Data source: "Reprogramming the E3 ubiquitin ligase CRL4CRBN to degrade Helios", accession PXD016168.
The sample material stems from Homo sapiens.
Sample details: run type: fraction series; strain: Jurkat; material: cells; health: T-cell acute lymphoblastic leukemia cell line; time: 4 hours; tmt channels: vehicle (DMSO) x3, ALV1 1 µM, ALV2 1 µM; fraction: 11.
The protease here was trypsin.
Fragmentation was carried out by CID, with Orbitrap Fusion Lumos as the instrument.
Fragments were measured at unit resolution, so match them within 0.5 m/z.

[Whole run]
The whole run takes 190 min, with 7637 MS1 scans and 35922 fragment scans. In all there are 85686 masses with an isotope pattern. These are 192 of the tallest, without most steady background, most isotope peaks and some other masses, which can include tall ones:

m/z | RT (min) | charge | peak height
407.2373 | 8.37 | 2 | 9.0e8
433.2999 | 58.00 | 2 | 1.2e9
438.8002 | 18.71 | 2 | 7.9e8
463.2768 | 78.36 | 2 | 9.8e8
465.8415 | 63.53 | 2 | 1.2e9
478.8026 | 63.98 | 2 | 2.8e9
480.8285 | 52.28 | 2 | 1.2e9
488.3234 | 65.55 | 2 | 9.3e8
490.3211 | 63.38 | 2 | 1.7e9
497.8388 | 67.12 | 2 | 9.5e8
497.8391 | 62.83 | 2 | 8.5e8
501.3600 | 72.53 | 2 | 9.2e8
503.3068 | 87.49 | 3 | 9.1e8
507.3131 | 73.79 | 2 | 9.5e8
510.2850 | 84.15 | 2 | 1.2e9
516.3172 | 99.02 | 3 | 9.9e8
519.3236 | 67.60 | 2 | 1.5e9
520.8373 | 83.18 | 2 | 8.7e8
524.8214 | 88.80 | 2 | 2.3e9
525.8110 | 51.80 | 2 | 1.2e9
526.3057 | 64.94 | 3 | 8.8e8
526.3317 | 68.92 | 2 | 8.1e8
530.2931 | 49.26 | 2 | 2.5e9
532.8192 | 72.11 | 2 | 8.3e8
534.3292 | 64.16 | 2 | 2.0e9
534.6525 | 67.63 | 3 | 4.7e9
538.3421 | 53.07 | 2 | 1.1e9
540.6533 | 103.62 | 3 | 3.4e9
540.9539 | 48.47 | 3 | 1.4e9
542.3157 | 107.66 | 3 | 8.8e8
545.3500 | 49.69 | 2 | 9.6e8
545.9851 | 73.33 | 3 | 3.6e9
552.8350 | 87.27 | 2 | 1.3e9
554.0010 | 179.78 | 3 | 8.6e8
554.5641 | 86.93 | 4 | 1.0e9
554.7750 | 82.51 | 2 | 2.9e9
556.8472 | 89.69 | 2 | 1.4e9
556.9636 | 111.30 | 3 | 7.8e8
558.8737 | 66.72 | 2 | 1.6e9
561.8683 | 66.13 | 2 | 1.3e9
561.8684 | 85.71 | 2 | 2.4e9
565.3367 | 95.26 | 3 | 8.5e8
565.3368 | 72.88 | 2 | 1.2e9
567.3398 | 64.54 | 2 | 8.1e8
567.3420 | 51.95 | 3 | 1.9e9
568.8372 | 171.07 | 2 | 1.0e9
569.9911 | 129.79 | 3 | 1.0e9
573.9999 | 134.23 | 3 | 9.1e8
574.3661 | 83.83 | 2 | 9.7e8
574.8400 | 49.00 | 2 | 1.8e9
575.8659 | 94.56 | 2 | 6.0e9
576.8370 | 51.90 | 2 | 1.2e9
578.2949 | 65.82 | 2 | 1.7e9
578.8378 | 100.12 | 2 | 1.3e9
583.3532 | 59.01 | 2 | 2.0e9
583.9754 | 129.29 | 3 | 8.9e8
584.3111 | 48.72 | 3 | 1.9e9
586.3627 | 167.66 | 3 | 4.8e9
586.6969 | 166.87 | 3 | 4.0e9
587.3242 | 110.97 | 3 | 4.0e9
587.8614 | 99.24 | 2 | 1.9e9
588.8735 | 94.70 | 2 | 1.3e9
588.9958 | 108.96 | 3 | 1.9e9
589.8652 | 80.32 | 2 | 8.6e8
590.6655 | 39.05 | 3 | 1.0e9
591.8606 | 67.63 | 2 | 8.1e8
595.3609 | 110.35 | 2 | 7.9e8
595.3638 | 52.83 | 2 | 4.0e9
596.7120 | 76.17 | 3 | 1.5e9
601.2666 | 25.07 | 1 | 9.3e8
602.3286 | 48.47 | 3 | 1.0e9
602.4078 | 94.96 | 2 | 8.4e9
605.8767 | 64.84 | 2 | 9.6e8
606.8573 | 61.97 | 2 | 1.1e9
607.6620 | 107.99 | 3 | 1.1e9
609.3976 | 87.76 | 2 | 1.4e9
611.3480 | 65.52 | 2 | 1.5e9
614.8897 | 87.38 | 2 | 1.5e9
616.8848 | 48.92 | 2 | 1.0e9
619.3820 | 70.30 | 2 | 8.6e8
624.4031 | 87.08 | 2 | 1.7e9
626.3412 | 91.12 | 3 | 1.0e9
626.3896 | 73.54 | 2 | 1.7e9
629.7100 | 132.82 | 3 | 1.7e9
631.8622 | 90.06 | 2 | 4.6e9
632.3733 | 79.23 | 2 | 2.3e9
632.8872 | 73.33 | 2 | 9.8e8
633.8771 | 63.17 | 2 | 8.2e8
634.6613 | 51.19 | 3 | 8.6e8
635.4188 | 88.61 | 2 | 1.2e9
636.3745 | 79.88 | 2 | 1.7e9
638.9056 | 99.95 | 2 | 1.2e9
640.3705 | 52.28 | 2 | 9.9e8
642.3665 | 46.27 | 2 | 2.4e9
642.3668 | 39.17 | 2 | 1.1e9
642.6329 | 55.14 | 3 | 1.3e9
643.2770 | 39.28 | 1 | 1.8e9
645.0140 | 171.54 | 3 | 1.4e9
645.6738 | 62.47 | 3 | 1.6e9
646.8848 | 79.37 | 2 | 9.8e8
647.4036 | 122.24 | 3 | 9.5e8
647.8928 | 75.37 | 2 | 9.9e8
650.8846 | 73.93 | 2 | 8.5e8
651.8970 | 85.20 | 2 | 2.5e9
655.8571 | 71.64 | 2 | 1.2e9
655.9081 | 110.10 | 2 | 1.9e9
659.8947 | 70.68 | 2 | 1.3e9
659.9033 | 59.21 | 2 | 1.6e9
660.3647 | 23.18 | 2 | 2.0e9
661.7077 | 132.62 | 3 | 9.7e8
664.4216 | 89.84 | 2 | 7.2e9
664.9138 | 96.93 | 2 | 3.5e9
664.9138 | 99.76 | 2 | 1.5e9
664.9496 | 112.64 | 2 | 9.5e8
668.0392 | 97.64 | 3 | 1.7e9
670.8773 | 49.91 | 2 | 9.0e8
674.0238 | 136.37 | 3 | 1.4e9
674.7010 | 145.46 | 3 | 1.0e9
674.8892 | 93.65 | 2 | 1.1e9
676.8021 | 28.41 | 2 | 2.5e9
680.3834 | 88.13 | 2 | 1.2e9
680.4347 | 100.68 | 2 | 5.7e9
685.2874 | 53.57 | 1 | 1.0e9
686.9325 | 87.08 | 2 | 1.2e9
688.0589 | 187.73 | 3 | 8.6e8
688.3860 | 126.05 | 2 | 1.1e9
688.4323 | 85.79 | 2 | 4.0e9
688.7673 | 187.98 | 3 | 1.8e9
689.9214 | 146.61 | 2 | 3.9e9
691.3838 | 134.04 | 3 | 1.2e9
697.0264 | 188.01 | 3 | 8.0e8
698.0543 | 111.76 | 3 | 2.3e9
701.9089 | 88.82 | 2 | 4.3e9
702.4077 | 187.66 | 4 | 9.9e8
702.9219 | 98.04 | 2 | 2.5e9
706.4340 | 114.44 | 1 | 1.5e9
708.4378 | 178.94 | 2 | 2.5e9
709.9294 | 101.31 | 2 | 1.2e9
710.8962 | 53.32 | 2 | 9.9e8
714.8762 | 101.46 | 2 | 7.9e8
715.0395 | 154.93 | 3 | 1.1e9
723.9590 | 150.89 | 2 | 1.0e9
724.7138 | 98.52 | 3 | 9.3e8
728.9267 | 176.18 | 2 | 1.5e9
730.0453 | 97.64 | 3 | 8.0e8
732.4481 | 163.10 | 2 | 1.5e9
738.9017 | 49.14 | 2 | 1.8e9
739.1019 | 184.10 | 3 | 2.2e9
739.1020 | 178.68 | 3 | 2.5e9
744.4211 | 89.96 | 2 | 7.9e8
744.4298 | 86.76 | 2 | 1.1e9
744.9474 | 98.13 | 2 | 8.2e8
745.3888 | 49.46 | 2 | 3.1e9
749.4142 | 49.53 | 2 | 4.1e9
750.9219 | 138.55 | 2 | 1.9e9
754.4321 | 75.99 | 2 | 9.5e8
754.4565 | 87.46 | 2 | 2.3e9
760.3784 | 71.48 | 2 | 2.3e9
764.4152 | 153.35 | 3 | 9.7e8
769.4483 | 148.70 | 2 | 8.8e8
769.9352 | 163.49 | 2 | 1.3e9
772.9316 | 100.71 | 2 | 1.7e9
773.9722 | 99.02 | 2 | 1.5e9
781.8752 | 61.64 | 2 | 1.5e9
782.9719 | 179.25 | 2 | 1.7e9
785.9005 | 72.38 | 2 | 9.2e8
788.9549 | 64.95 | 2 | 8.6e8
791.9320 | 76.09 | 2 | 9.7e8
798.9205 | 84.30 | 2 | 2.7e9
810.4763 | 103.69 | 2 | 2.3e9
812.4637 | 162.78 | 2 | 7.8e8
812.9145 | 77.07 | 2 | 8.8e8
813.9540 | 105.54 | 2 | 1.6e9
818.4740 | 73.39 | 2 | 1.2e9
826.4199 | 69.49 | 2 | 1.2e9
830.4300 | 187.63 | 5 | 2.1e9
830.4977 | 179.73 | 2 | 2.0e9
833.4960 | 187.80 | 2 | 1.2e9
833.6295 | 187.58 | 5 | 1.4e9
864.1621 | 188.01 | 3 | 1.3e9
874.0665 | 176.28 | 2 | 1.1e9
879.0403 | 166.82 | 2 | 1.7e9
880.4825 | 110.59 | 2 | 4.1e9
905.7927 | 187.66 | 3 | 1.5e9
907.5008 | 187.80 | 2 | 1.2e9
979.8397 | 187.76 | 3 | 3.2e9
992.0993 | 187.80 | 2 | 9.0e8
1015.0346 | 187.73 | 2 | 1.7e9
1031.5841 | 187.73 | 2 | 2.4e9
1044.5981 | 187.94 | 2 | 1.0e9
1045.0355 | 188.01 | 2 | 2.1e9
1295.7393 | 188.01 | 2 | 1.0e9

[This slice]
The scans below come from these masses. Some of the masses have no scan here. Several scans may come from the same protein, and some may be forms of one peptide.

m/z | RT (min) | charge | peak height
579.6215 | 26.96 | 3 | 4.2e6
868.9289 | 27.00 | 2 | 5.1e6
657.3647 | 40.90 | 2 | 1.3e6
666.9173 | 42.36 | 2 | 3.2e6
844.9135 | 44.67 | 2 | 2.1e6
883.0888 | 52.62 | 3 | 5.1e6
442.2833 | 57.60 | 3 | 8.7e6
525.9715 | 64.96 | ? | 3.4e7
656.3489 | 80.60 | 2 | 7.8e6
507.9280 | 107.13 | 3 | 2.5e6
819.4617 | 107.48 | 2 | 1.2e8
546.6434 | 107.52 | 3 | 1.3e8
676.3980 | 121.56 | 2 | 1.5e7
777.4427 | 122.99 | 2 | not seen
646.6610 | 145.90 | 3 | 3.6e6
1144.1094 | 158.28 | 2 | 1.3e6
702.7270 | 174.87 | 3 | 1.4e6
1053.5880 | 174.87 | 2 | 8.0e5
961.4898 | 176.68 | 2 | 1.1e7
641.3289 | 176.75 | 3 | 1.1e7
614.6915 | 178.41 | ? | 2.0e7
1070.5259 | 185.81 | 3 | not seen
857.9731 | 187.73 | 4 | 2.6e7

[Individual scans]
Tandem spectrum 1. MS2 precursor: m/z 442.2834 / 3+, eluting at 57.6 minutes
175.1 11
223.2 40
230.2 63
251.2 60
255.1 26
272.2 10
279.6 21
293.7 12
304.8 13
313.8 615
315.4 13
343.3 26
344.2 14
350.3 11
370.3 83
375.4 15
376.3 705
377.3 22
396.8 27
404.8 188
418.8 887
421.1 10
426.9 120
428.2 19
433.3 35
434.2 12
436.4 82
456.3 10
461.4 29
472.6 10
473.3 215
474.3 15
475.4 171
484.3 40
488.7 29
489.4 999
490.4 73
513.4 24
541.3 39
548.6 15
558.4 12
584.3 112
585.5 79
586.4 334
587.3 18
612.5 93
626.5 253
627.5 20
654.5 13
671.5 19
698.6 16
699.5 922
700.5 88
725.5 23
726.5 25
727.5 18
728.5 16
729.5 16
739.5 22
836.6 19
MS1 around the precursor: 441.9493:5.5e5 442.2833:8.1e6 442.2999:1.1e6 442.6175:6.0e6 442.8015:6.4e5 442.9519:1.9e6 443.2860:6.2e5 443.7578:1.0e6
Fragment annotation:
376.3  y1
489.4  y2
626.5  y3
313.8  y3^2
739.5  y4
370.3  y4^2
426.9  y5^2
473.3  b2
586.4  b3
699.5  b4
836.6  b5
418.8  b5^2
475.4  b6^2
436.4  parent-H2O^3
377.3  y1 iso1
474.3  b2 iso1
490.4  y2 iso1
587.3  b3 iso1
627.5  y3 iso1
700.5  b4 iso1
Peptide: [TMT6plex]-NEILHLK[TMT6plex]
Probability correct: 80%
Also possible: [TMT6plex]-NELLHLK[TMT6plex] 20%
From: Integrator complex assembly factor WDR73 (WDR73, Q6P4I2) (or a close relative)

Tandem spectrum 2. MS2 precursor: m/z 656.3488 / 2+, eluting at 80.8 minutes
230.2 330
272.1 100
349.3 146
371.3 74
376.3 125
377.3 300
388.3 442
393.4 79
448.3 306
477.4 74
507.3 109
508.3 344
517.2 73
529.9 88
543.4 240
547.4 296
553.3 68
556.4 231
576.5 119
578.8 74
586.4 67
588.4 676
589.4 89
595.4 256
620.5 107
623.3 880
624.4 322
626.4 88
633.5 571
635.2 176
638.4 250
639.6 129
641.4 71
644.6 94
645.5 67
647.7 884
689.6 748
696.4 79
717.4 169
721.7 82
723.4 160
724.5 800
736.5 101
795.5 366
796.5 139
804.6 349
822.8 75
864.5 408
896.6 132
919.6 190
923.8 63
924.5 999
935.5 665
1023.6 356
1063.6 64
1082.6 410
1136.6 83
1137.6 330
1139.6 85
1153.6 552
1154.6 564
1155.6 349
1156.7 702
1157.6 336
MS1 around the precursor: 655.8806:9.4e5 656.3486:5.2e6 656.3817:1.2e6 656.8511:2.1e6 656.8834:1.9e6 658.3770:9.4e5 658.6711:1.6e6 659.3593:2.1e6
Fragment annotation:
388.3  y3
588.4  y5
717.4  y6
864.5  y7
935.5  y8
377.3  b1
448.3  b2
595.4  b3
724.5  b4
795.5  b5
924.5  b6
1023.6  b7
1137.6  b8
272.1  y2-NH3
371.3  y3-NH3
349.3  a1
696.4  a4
896.6  a6
647.7  parent-H2O^2
589.4  y5 iso1
796.5  b5 iso1
Peptide: [TMT6plex]-FAFQ[Deamidated]AEVNR
Probability correct: 99%
From: Endoplasmin (HSP90B1, P14625)

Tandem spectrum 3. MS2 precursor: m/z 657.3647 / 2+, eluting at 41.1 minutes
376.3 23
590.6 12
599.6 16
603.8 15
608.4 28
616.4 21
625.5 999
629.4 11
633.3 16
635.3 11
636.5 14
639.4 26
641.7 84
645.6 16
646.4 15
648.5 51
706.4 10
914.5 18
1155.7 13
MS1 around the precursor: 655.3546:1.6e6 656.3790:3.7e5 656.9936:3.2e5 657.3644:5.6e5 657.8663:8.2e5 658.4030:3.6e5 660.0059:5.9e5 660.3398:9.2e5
Fragment annotation:
376.3  y1
608.4  y3
706.4  b4
648.5  parent-H2O^2
Peptide: [TMT6plex]-SLM[Oxidation]ETMK[TMT6plex]
Probability correct: 90%
From: Cyclin-dependent kinase 11B (CDK11B, P21127) (or a close relative)

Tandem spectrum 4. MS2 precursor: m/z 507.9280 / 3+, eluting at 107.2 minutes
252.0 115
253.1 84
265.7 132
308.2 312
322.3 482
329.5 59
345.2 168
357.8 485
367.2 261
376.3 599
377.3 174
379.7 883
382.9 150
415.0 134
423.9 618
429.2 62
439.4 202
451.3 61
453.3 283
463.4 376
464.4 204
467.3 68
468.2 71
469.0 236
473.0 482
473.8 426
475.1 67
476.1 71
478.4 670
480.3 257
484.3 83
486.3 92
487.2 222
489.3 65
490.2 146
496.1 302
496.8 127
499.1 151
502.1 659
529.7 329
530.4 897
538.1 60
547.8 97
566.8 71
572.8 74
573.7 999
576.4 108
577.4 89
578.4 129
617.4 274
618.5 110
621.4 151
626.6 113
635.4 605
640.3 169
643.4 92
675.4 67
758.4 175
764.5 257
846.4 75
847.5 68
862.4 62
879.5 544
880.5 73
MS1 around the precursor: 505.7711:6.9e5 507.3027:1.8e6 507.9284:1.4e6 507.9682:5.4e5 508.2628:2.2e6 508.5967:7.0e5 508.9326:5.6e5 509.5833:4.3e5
Fragment annotation:
617.4  y5
764.5  y6
382.9  y6^2
879.5  y7
496.8  y8^2
578.4  y9^2
367.2  b1
530.4  b2
265.7  b2^2
643.4  b3
322.3  b3^2
758.4  b4
379.7  b4^2
453.3  b5^2
566.8  b7^2
635.4  b8^2
478.4  b9^3
486.3  y4-H2O
862.4  y7-NH3
626.6  b8-H2O^2
502.1  parent-H2O^3
618.5  y5 iso1
880.5  y7 iso1
Peptide: [TMT6plex]-HYLDFINHYA
Probability correct: 99%
From: Cytoplasmic dynein 1 heavy chain 1 (DYNC1H1, Q14204)

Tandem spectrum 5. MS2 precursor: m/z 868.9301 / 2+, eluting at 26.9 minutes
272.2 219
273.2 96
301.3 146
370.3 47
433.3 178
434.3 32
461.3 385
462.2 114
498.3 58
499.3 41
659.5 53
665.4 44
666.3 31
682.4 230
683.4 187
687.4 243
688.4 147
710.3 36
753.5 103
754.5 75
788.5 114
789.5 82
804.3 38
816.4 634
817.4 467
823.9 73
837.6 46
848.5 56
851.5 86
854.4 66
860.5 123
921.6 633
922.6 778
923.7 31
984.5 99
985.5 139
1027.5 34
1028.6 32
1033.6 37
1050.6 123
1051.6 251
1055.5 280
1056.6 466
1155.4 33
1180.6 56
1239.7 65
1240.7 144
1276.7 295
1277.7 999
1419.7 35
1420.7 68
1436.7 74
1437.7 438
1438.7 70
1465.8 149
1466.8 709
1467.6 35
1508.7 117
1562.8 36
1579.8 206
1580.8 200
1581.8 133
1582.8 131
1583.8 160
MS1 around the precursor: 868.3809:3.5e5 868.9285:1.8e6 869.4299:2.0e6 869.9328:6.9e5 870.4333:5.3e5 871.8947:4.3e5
Fragment annotation:
272.2  y2
498.3  y4
682.4  y6
753.5  y7
921.6  y9
1050.6  y10
1276.7  y12
1436.7  y13
301.3  b1
461.3  b2
687.4  b4
816.4  b5
984.5  b7
1055.5  b8
1239.7  b10
1465.8  b12
1562.8  b13
665.4  y6-NH3
1033.6  y10-NH3
1419.7  y13-NH3
433.3  a2
659.5  a4
788.5  a5
1027.5  a8
1437.7  a12
462.2  b2 iso1
Peptide: [TMT6plex]-AC[Carbamidomethyl]PEEPAAPSPEPR
Probability correct: 99%
From: Kelch repeat and BTB domain-containing protein 11 (KBTBD11, O94819)

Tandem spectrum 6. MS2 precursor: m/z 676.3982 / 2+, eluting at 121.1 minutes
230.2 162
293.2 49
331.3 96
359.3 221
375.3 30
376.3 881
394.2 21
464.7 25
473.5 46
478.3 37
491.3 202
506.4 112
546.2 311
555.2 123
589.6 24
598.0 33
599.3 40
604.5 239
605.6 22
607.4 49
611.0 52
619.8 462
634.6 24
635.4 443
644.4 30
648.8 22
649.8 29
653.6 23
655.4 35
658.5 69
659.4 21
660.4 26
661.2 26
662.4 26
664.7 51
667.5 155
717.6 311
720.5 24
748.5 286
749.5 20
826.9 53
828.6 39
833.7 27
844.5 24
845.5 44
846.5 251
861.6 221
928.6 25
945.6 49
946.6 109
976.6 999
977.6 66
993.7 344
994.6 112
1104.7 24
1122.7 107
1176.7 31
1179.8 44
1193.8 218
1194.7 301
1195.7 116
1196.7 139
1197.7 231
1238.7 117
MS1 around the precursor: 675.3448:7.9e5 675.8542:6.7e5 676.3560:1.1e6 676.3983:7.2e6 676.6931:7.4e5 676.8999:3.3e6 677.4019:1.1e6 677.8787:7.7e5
Fragment annotation:
376.3  y1
491.3  y2
604.5  y3
717.6  y4
846.5  y5
993.7  y6
359.3  b1
506.4  b2
635.4  b3
748.5  b4
861.6  b5
976.6  b6
828.6  y5-H2O
331.3  a1
478.3  a2
607.4  a3
720.5  a4
667.5  parent-H2O^2
605.6  y3 iso1
749.5  b4 iso1
977.6  b6 iso1
994.6  y6 iso1
Peptide: [TMT6plex]-EFELLDK[TMT6plex]
Probability correct: 99%
From: DNA excision repair protein ERCC-5 (ERCC5, P28715)

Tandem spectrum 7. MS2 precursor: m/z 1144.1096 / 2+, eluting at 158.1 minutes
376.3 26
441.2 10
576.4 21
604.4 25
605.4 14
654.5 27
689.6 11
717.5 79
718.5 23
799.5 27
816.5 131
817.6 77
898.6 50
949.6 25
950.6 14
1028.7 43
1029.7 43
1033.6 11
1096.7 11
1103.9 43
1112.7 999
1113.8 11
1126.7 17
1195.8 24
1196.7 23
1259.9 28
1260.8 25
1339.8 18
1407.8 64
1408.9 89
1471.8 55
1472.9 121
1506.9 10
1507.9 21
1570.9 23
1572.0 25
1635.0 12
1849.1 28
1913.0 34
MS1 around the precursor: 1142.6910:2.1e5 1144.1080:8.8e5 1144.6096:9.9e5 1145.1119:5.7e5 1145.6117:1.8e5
Fragment annotation:
376.3  y1
654.5  y3
949.6  y6
1096.7  y7
1259.9  y8
1471.8  y10
1570.9  y11
604.4  b3
717.5  b4
816.5  b5
1028.7  b7
799.5  b5-NH3
576.4  a3
1407.8  a10
718.5  b4 iso1
817.6  b5 iso1
950.6  y6 iso1
1260.8  y8 iso1
1572.0  y11 iso1
Peptide: [TMT6plex]-PNYIVPDYM[Oxidation]PVVYDK[TMT6plex]
Probability correct: 99%
From: Cytoplasmic dynein 1 heavy chain 1 (DYNC1H1, Q14204)

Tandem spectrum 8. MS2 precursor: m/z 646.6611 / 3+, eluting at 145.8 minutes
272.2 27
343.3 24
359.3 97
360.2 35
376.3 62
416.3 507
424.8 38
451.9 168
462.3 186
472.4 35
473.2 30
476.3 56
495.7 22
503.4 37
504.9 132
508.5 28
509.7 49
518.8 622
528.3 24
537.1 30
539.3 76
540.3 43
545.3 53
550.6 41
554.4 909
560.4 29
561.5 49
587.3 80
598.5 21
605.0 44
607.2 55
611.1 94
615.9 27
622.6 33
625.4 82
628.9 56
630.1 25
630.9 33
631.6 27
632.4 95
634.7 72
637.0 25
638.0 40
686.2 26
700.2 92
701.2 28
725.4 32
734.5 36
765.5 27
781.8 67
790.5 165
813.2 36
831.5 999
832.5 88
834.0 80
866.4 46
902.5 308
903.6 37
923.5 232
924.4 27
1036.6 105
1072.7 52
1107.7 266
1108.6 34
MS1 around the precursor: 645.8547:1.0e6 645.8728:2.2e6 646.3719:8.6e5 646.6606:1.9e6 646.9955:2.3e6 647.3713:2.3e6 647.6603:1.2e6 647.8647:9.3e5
Fragment annotation:
272.2  y2
359.3  y3
472.4  y4
587.3  y5
734.5  y6
831.5  y7
416.3  y7^2
902.5  y8
451.9  y8^2
508.5  y9^2
1072.7  y10
343.3  b1
503.4  b2
632.4  b3
866.4  b5
923.5  b6
462.3  b6^2
1036.6  b7
518.8  b7^2
1107.7  b8
554.4  b8^2
790.5  b12^2
834.0  b13^2
360.2  y3 iso1
832.5  y7 iso1
903.6  y8 iso1
924.4  b6 iso1
1108.6  b8 iso1
Peptide: [TMT6plex]-IC[Carbamidomethyl]ESM[Oxidation]GLAPFDLSPR
Probability correct: 99%
From: Eukaryotic elongation factor 2 kinase (EEF2K, O00418)

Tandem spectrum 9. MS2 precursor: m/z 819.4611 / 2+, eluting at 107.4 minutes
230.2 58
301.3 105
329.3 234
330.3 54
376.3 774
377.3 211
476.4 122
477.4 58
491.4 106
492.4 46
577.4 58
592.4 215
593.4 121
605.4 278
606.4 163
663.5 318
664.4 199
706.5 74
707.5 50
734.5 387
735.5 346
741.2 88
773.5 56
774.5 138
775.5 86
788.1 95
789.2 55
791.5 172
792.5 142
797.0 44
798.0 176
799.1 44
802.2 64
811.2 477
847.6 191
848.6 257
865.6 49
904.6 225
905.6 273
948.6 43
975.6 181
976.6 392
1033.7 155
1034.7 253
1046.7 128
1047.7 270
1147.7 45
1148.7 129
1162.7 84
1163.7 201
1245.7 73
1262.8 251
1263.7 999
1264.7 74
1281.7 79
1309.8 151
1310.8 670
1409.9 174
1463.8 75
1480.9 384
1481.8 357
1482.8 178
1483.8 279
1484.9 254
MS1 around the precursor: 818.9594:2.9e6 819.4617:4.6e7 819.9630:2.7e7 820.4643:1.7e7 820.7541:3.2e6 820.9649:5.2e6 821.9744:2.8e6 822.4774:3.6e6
Fragment annotation:
376.3  y1
491.4  y2
592.4  y3
663.5  y4
791.5  y5
904.6  y6
1033.7  y7
1162.7  y8
1309.8  y9
329.3  b1
476.4  b2
605.4  b3
734.5  b4
847.6  b5
975.6  b6
1046.7  b7
1147.7  b8
1262.8  b9
773.5  y5-H2O
774.5  y5-NH3
1245.7  b9-NH3
301.3  a1
577.4  a3
706.5  a4
377.3  y1 iso1
492.4  y2 iso1
775.5  y5-NH3 iso1
Peptide: [TMT6plex]-VFEELQATDK[TMT6plex]
Probability correct: 99%
From: Nuclear pore complex protein Nup107 (NUP107, P57740)

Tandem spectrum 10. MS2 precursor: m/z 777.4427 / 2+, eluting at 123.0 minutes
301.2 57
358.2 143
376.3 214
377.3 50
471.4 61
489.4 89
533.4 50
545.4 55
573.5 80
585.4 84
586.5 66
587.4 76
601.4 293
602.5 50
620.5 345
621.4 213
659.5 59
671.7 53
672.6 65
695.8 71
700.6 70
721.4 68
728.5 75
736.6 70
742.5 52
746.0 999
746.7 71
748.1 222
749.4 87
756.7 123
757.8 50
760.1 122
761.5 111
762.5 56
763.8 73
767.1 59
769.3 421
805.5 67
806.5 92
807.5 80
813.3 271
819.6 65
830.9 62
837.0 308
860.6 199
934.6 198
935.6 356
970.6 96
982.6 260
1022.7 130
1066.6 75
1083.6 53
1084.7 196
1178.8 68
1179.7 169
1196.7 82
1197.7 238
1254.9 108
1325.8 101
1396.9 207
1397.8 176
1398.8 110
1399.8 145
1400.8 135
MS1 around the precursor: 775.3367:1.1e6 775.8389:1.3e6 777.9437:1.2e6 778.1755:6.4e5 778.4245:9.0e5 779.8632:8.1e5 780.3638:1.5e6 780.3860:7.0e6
Fragment annotation:
376.3  y1
489.4  y2
620.5  y3
806.5  y5
1083.6  y7
1196.7  y8
358.2  b1
585.4  b3
819.6  b5
934.6  b6
1066.6  y7-NH3
1179.7  y8-NH3
769.3  parent-NH3^2
377.3  y1 iso1
Peptide: [TMT6plex]-QLNYADMLK[TMT6plex]
Probability correct: 99%
From: Cytoplasmic dynein 1 heavy chain 1 (DYNC1H1, Q14204)

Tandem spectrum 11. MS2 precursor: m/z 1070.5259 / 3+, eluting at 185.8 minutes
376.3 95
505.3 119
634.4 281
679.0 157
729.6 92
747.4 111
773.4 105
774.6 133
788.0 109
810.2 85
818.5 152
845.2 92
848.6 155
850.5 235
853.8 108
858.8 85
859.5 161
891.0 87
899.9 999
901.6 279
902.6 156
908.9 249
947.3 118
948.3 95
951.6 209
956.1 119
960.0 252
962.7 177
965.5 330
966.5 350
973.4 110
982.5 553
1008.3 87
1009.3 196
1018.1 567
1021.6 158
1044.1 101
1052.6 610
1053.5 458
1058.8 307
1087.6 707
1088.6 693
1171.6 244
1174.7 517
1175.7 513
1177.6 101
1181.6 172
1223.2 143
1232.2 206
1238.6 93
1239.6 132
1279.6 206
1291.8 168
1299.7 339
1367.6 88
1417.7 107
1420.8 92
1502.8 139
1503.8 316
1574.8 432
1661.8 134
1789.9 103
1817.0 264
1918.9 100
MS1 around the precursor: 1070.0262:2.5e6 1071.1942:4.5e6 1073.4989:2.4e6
Fragment annotation:
376.3  y1
505.3  y2
634.4  y3
747.4  y4
848.6  y5
962.7  y6
1177.6  y8
1291.8  y9
1420.8  y10
818.5  y12^2
853.8  y13^2
956.1  y15^2
951.6  b6
1171.6  b8
1299.7  b9
679.0  b10^2
1503.8  b11
1574.8  b12
788.0  b12^2
1661.8  b13
1789.9  b14
1918.9  b15
960.0  b15^2
1181.6  b19^2
1232.2  b20^2
1417.7  b23^2
1058.8  b17-H2O^2
1279.6  b21-H2O^2
1223.2  y19^2 or b20-H2O^2
Peptide: [TMT6plex]-IAYMGWGYQGFASQENTNNTIEEK[TMT6plex]
Probability correct: 99%
From: tRNA pseudouridine(38/39) synthase (PUS3, Q9BZE2)

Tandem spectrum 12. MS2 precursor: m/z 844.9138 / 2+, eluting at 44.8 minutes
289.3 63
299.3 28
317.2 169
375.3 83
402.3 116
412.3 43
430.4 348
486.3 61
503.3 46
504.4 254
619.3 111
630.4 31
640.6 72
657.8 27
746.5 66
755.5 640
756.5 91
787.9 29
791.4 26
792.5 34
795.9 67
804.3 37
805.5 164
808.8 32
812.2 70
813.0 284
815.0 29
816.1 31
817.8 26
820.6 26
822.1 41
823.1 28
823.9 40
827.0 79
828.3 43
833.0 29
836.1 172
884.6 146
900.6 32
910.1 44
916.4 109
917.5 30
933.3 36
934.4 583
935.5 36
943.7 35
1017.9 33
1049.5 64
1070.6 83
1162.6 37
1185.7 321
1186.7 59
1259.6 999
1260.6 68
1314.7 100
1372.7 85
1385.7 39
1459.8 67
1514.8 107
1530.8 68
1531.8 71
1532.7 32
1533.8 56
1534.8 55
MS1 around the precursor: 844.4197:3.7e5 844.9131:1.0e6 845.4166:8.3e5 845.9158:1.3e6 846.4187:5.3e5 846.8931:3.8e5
Fragment annotation:
375.3  y3
504.4  y4
619.3  y5
805.5  y7
934.4  y8
1049.5  y9
1162.6  y10
1259.6  y11
630.4  y11^2
1372.7  y12
317.2  b1
430.4  b2
640.6  b4
755.5  b5
884.6  b6
1070.6  b8
1185.7  b9
1314.7  b10
1385.7  b11
1514.8  b12
486.3  y4-H2O
916.4  y8-H2O
412.3  b2-H2O
289.3  a1
402.3  a2
836.1  parent-H2O^2
756.5  b5 iso1
917.5  y8-H2O iso1
935.5  y8 iso1
1186.7  b9 iso1
1260.6  y11 iso1
Peptide: [TMT6plex]-SIPLDEGEDEAQ[Deamidated]R
Probability correct: 99%
From: Cytoplasmic dynein 1 heavy chain 1 (DYNC1H1, Q14204)

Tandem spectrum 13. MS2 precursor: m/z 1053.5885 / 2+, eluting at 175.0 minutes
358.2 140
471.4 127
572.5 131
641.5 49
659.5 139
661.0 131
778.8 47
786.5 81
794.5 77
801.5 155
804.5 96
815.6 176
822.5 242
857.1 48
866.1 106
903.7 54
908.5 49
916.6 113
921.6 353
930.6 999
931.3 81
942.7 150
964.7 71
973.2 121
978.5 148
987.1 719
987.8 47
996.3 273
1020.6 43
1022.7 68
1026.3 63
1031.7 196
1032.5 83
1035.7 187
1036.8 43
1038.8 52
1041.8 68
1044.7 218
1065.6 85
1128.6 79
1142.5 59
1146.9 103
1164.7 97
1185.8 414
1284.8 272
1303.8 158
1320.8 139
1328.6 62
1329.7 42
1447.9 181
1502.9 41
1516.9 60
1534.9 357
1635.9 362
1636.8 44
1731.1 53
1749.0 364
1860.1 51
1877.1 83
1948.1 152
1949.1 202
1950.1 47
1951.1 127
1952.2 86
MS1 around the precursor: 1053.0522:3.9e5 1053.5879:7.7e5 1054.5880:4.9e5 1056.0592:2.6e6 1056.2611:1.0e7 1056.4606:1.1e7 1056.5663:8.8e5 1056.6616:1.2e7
Fragment annotation:
786.5  y7
942.7  y8
1041.8  y9
1128.6  y10
1185.8  y11
1284.8  y12
1447.9  y13
1534.9  y14
1635.9  y15
1749.0  y16
471.4  b2
572.5  b3
659.5  b4
822.5  b5
921.6  b6
978.5  b7
1065.6  b8
1164.7  b9
1320.8  b10
661.0  b10^2
815.6  b13^2
1860.1  b15
930.6  b15^2
987.1  b16^2
1516.9  y14-H2O
641.5  b4-H2O
804.5  b5-H2O
903.7  b6-H2O
1303.8  b10-NH3
857.1  b14-H2O^2
794.5  a5
1502.9  a12
358.2  b1 or y3-H2O
866.1  b14^2 or y16-H2O^2
1044.7  parent-H2O^2
1636.8  y15 iso1
Peptide: [TMT6plex]-QLTSYVGSVRPLVTELD
Probability correct: 99%
From: Nuclear pore complex protein Nup107 (NUP107, P57740)

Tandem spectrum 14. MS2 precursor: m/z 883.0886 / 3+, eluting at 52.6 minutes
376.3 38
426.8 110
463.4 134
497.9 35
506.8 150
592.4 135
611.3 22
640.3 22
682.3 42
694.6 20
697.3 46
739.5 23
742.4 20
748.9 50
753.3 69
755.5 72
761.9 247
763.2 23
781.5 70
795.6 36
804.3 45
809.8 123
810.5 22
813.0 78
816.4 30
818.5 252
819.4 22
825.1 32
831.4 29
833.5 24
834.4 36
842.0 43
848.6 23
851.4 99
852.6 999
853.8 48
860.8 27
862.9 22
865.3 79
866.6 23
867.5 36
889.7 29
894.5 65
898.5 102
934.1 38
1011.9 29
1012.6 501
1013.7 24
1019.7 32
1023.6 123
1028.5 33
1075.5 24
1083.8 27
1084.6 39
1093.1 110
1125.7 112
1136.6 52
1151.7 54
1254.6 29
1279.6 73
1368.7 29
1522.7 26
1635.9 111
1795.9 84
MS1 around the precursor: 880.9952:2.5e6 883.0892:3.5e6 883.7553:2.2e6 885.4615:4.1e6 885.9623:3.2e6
Fragment annotation:
376.3  y1
463.4  y2
592.4  y3
755.5  y4
852.6  y5
426.8  y5^2
1012.6  y6
506.8  y6^2
1125.7  y7
1254.6  y8
1368.7  y9
748.9  y10^2
813.0  y11^2
934.1  y13^2
1083.8  y16^2
682.3  b6
781.5  b7
894.5  b8
1023.6  b9
1151.7  b10
1279.6  b11
1522.7  b13
761.9  b13^2
1635.9  b14
818.5  b14^2
1795.9  b15
898.5  b15^2
1028.5  b17^2
1093.1  b18^2
1136.6  b19^2
809.8  b14-H2O^2
1019.7  b17-H2O^2
853.8  y5 iso1
1013.7  y6 iso1
Peptide: NETHAEVLEQQNELC[Carbamidomethyl]PYESK[TMT6plex]
Probability correct: 99%
From: DNA excision repair protein ERCC-5 (ERCC5, P28715)

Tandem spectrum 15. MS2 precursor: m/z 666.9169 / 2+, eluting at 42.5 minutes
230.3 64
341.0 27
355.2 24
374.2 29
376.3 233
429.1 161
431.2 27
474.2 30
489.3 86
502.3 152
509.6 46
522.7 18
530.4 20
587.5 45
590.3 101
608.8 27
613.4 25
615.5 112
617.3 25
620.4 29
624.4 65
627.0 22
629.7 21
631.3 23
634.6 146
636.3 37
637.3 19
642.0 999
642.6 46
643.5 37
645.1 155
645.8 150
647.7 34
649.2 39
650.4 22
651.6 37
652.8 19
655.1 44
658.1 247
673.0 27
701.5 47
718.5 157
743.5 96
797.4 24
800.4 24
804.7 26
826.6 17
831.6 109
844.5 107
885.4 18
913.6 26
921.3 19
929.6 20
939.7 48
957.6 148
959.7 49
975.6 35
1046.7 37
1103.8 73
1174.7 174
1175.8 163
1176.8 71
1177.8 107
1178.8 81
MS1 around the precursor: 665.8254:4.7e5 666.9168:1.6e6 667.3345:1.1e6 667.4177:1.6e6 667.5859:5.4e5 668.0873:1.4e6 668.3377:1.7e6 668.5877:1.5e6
Fragment annotation:
376.3  y1
489.3  y2
590.3  y3
718.5  y4
831.6  y5
959.7  y7
1046.7  y8
374.2  b2
431.2  b3
502.3  b4
615.5  b5
743.5  b6
844.5  b7
957.6  b8
701.5  y4-NH3
939.7  b8-H2O
587.5  a5
929.6  a8
658.1  parent-H2O^2
Peptide: [TMT6plex]-GSGAIQTIK[TMT6plex]
Probability correct: 99%
From: Cyclin-dependent kinase inhibitor 3 (CDKN3, Q16667)

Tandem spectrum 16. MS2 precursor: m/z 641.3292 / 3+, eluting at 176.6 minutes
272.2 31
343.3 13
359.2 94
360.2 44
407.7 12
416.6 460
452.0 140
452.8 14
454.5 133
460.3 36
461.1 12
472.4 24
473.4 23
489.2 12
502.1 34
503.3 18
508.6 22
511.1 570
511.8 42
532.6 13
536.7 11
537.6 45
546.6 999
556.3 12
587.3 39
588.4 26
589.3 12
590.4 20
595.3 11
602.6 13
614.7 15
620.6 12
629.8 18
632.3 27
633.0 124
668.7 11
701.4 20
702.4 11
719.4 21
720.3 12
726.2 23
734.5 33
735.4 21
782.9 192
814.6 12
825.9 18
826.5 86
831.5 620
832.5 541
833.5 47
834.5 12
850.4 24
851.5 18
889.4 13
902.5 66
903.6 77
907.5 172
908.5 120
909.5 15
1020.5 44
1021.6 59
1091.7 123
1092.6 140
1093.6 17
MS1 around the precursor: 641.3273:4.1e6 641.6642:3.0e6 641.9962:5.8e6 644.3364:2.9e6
Against scan 8, this peptide measures about 16.00 Da lighter. The peaks in common include that scan's y4, y5, y6, y7, y7^2, y8, y8^2 and y9^2. Shifted by that mass, divided by the ion's charge: scan 8's b5 to 850.4, b6 to 907.5, b7 to 1020.5, b7^2 to 511.1, b8 to 1091.7.
Fragment annotation:
272.2  y2
359.2  y3
472.4  y4
587.3  y5
734.5  y6
831.5  y7
416.6  y7^2
902.5  y8
452.0  y8^2
508.6  y9^2
632.3  b3
719.4  b4
850.4  b5
907.5  b6
1020.5  b7
511.1  b7^2
1091.7  b8
546.6  b8^2
726.2  b11^2
454.5  b6^2 or y4-H2O
720.3  b4 iso1
908.5  b6 iso1
Peptide: [TMT6plex]-IC[Carbamidomethyl]ESMGLAPFDLSPR
Probability correct: 99%
From: Eukaryotic elongation factor 2 kinase (EEF2K, O00418)

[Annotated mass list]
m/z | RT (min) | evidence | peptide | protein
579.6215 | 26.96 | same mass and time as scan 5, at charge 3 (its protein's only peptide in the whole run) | [TMT6plex]-AC[Carbamidomethyl]PEEPAAPSPEPR | KBTBD11 (rests on one peptide)
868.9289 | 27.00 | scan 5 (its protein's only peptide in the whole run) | [TMT6plex]-AC[Carbamidomethyl]PEEPAAPSPEPR | KBTBD11 (rests on one peptide)
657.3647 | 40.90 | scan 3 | [TMT6plex]-SLM[Oxidation]ETMK[TMT6plex] | CDK11B (or a close relative)
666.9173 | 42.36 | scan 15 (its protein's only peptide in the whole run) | [TMT6plex]-GSGAIQTIK[TMT6plex] | CDKN3 (rests on one peptide)
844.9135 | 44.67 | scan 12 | [TMT6plex]-SIPLDEGEDEAQ[Deamidated]R | DYNC1H1
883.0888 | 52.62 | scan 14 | NETHAEVLEQQNELC[Carbamidomethyl]PYESK[TMT6plex] | ERCC5
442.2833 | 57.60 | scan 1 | [TMT6plex]-NEILHLK[TMT6plex] (I or L uncertain) | WDR73 (or a close relative)
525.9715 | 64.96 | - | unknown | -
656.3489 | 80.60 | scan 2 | [TMT6plex]-FAFQ[Deamidated]AEVNR | HSP90B1
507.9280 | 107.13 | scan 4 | [TMT6plex]-HYLDFINHYA | DYNC1H1
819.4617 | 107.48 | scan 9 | [TMT6plex]-VFEELQATDK[TMT6plex] | NUP107
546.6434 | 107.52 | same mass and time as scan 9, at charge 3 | [TMT6plex]-VFEELQATDK[TMT6plex] | NUP107
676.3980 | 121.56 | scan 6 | [TMT6plex]-EFELLDK[TMT6plex] | ERCC5
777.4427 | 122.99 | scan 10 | [TMT6plex]-QLNYADMLK[TMT6plex] | DYNC1H1
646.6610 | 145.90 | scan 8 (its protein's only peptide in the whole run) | [TMT6plex]-IC[Carbamidomethyl]ESM[Oxidation]GLAPFDLSPR | EEF2K (rests on one peptide)
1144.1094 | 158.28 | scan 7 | [TMT6plex]-PNYIVPDYM[Oxidation]PVVYDK[TMT6plex] | DYNC1H1
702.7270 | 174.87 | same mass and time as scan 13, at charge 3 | [TMT6plex]-QLTSYVGSVRPLVTELD | NUP107
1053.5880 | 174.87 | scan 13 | [TMT6plex]-QLTSYVGSVRPLVTELD | NUP107
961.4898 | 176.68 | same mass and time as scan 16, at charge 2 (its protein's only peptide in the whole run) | [TMT6plex]-IC[Carbamidomethyl]ESMGLAPFDLSPR | EEF2K (rests on one peptide)
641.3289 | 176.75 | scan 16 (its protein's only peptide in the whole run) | [TMT6plex]-IC[Carbamidomethyl]ESMGLAPFDLSPR | EEF2K (rests on one peptide)
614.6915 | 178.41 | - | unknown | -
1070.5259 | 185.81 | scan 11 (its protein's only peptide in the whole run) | [TMT6plex]-IAYMGWGYQGFASQENTNNTIEEK[TMT6plex] | PUS3 (rests on one peptide)
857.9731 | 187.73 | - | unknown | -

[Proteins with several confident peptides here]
- Scans 4, 7, 10 and 12: 4 peptides of Cytoplasmic dynein 1 heavy chain 1 (DYNC1H1, Q14204). These scans cover residues 2384-2396, 3118-3132, 3175-3184 and 3399-3407 of its 4646 residues.
- Scans 6 and 14: 2 peptides of DNA excision repair protein ERCC-5 (ERCC5, P28715). These scans cover residues 536-555 and 1044-1050 of its 1186 residues.
- Scans 9 and 13: 2 peptides of Nuclear pore complex protein Nup107 (NUP107, P57740). These scans cover residues 308-324 and 492-501 of its 925 residues.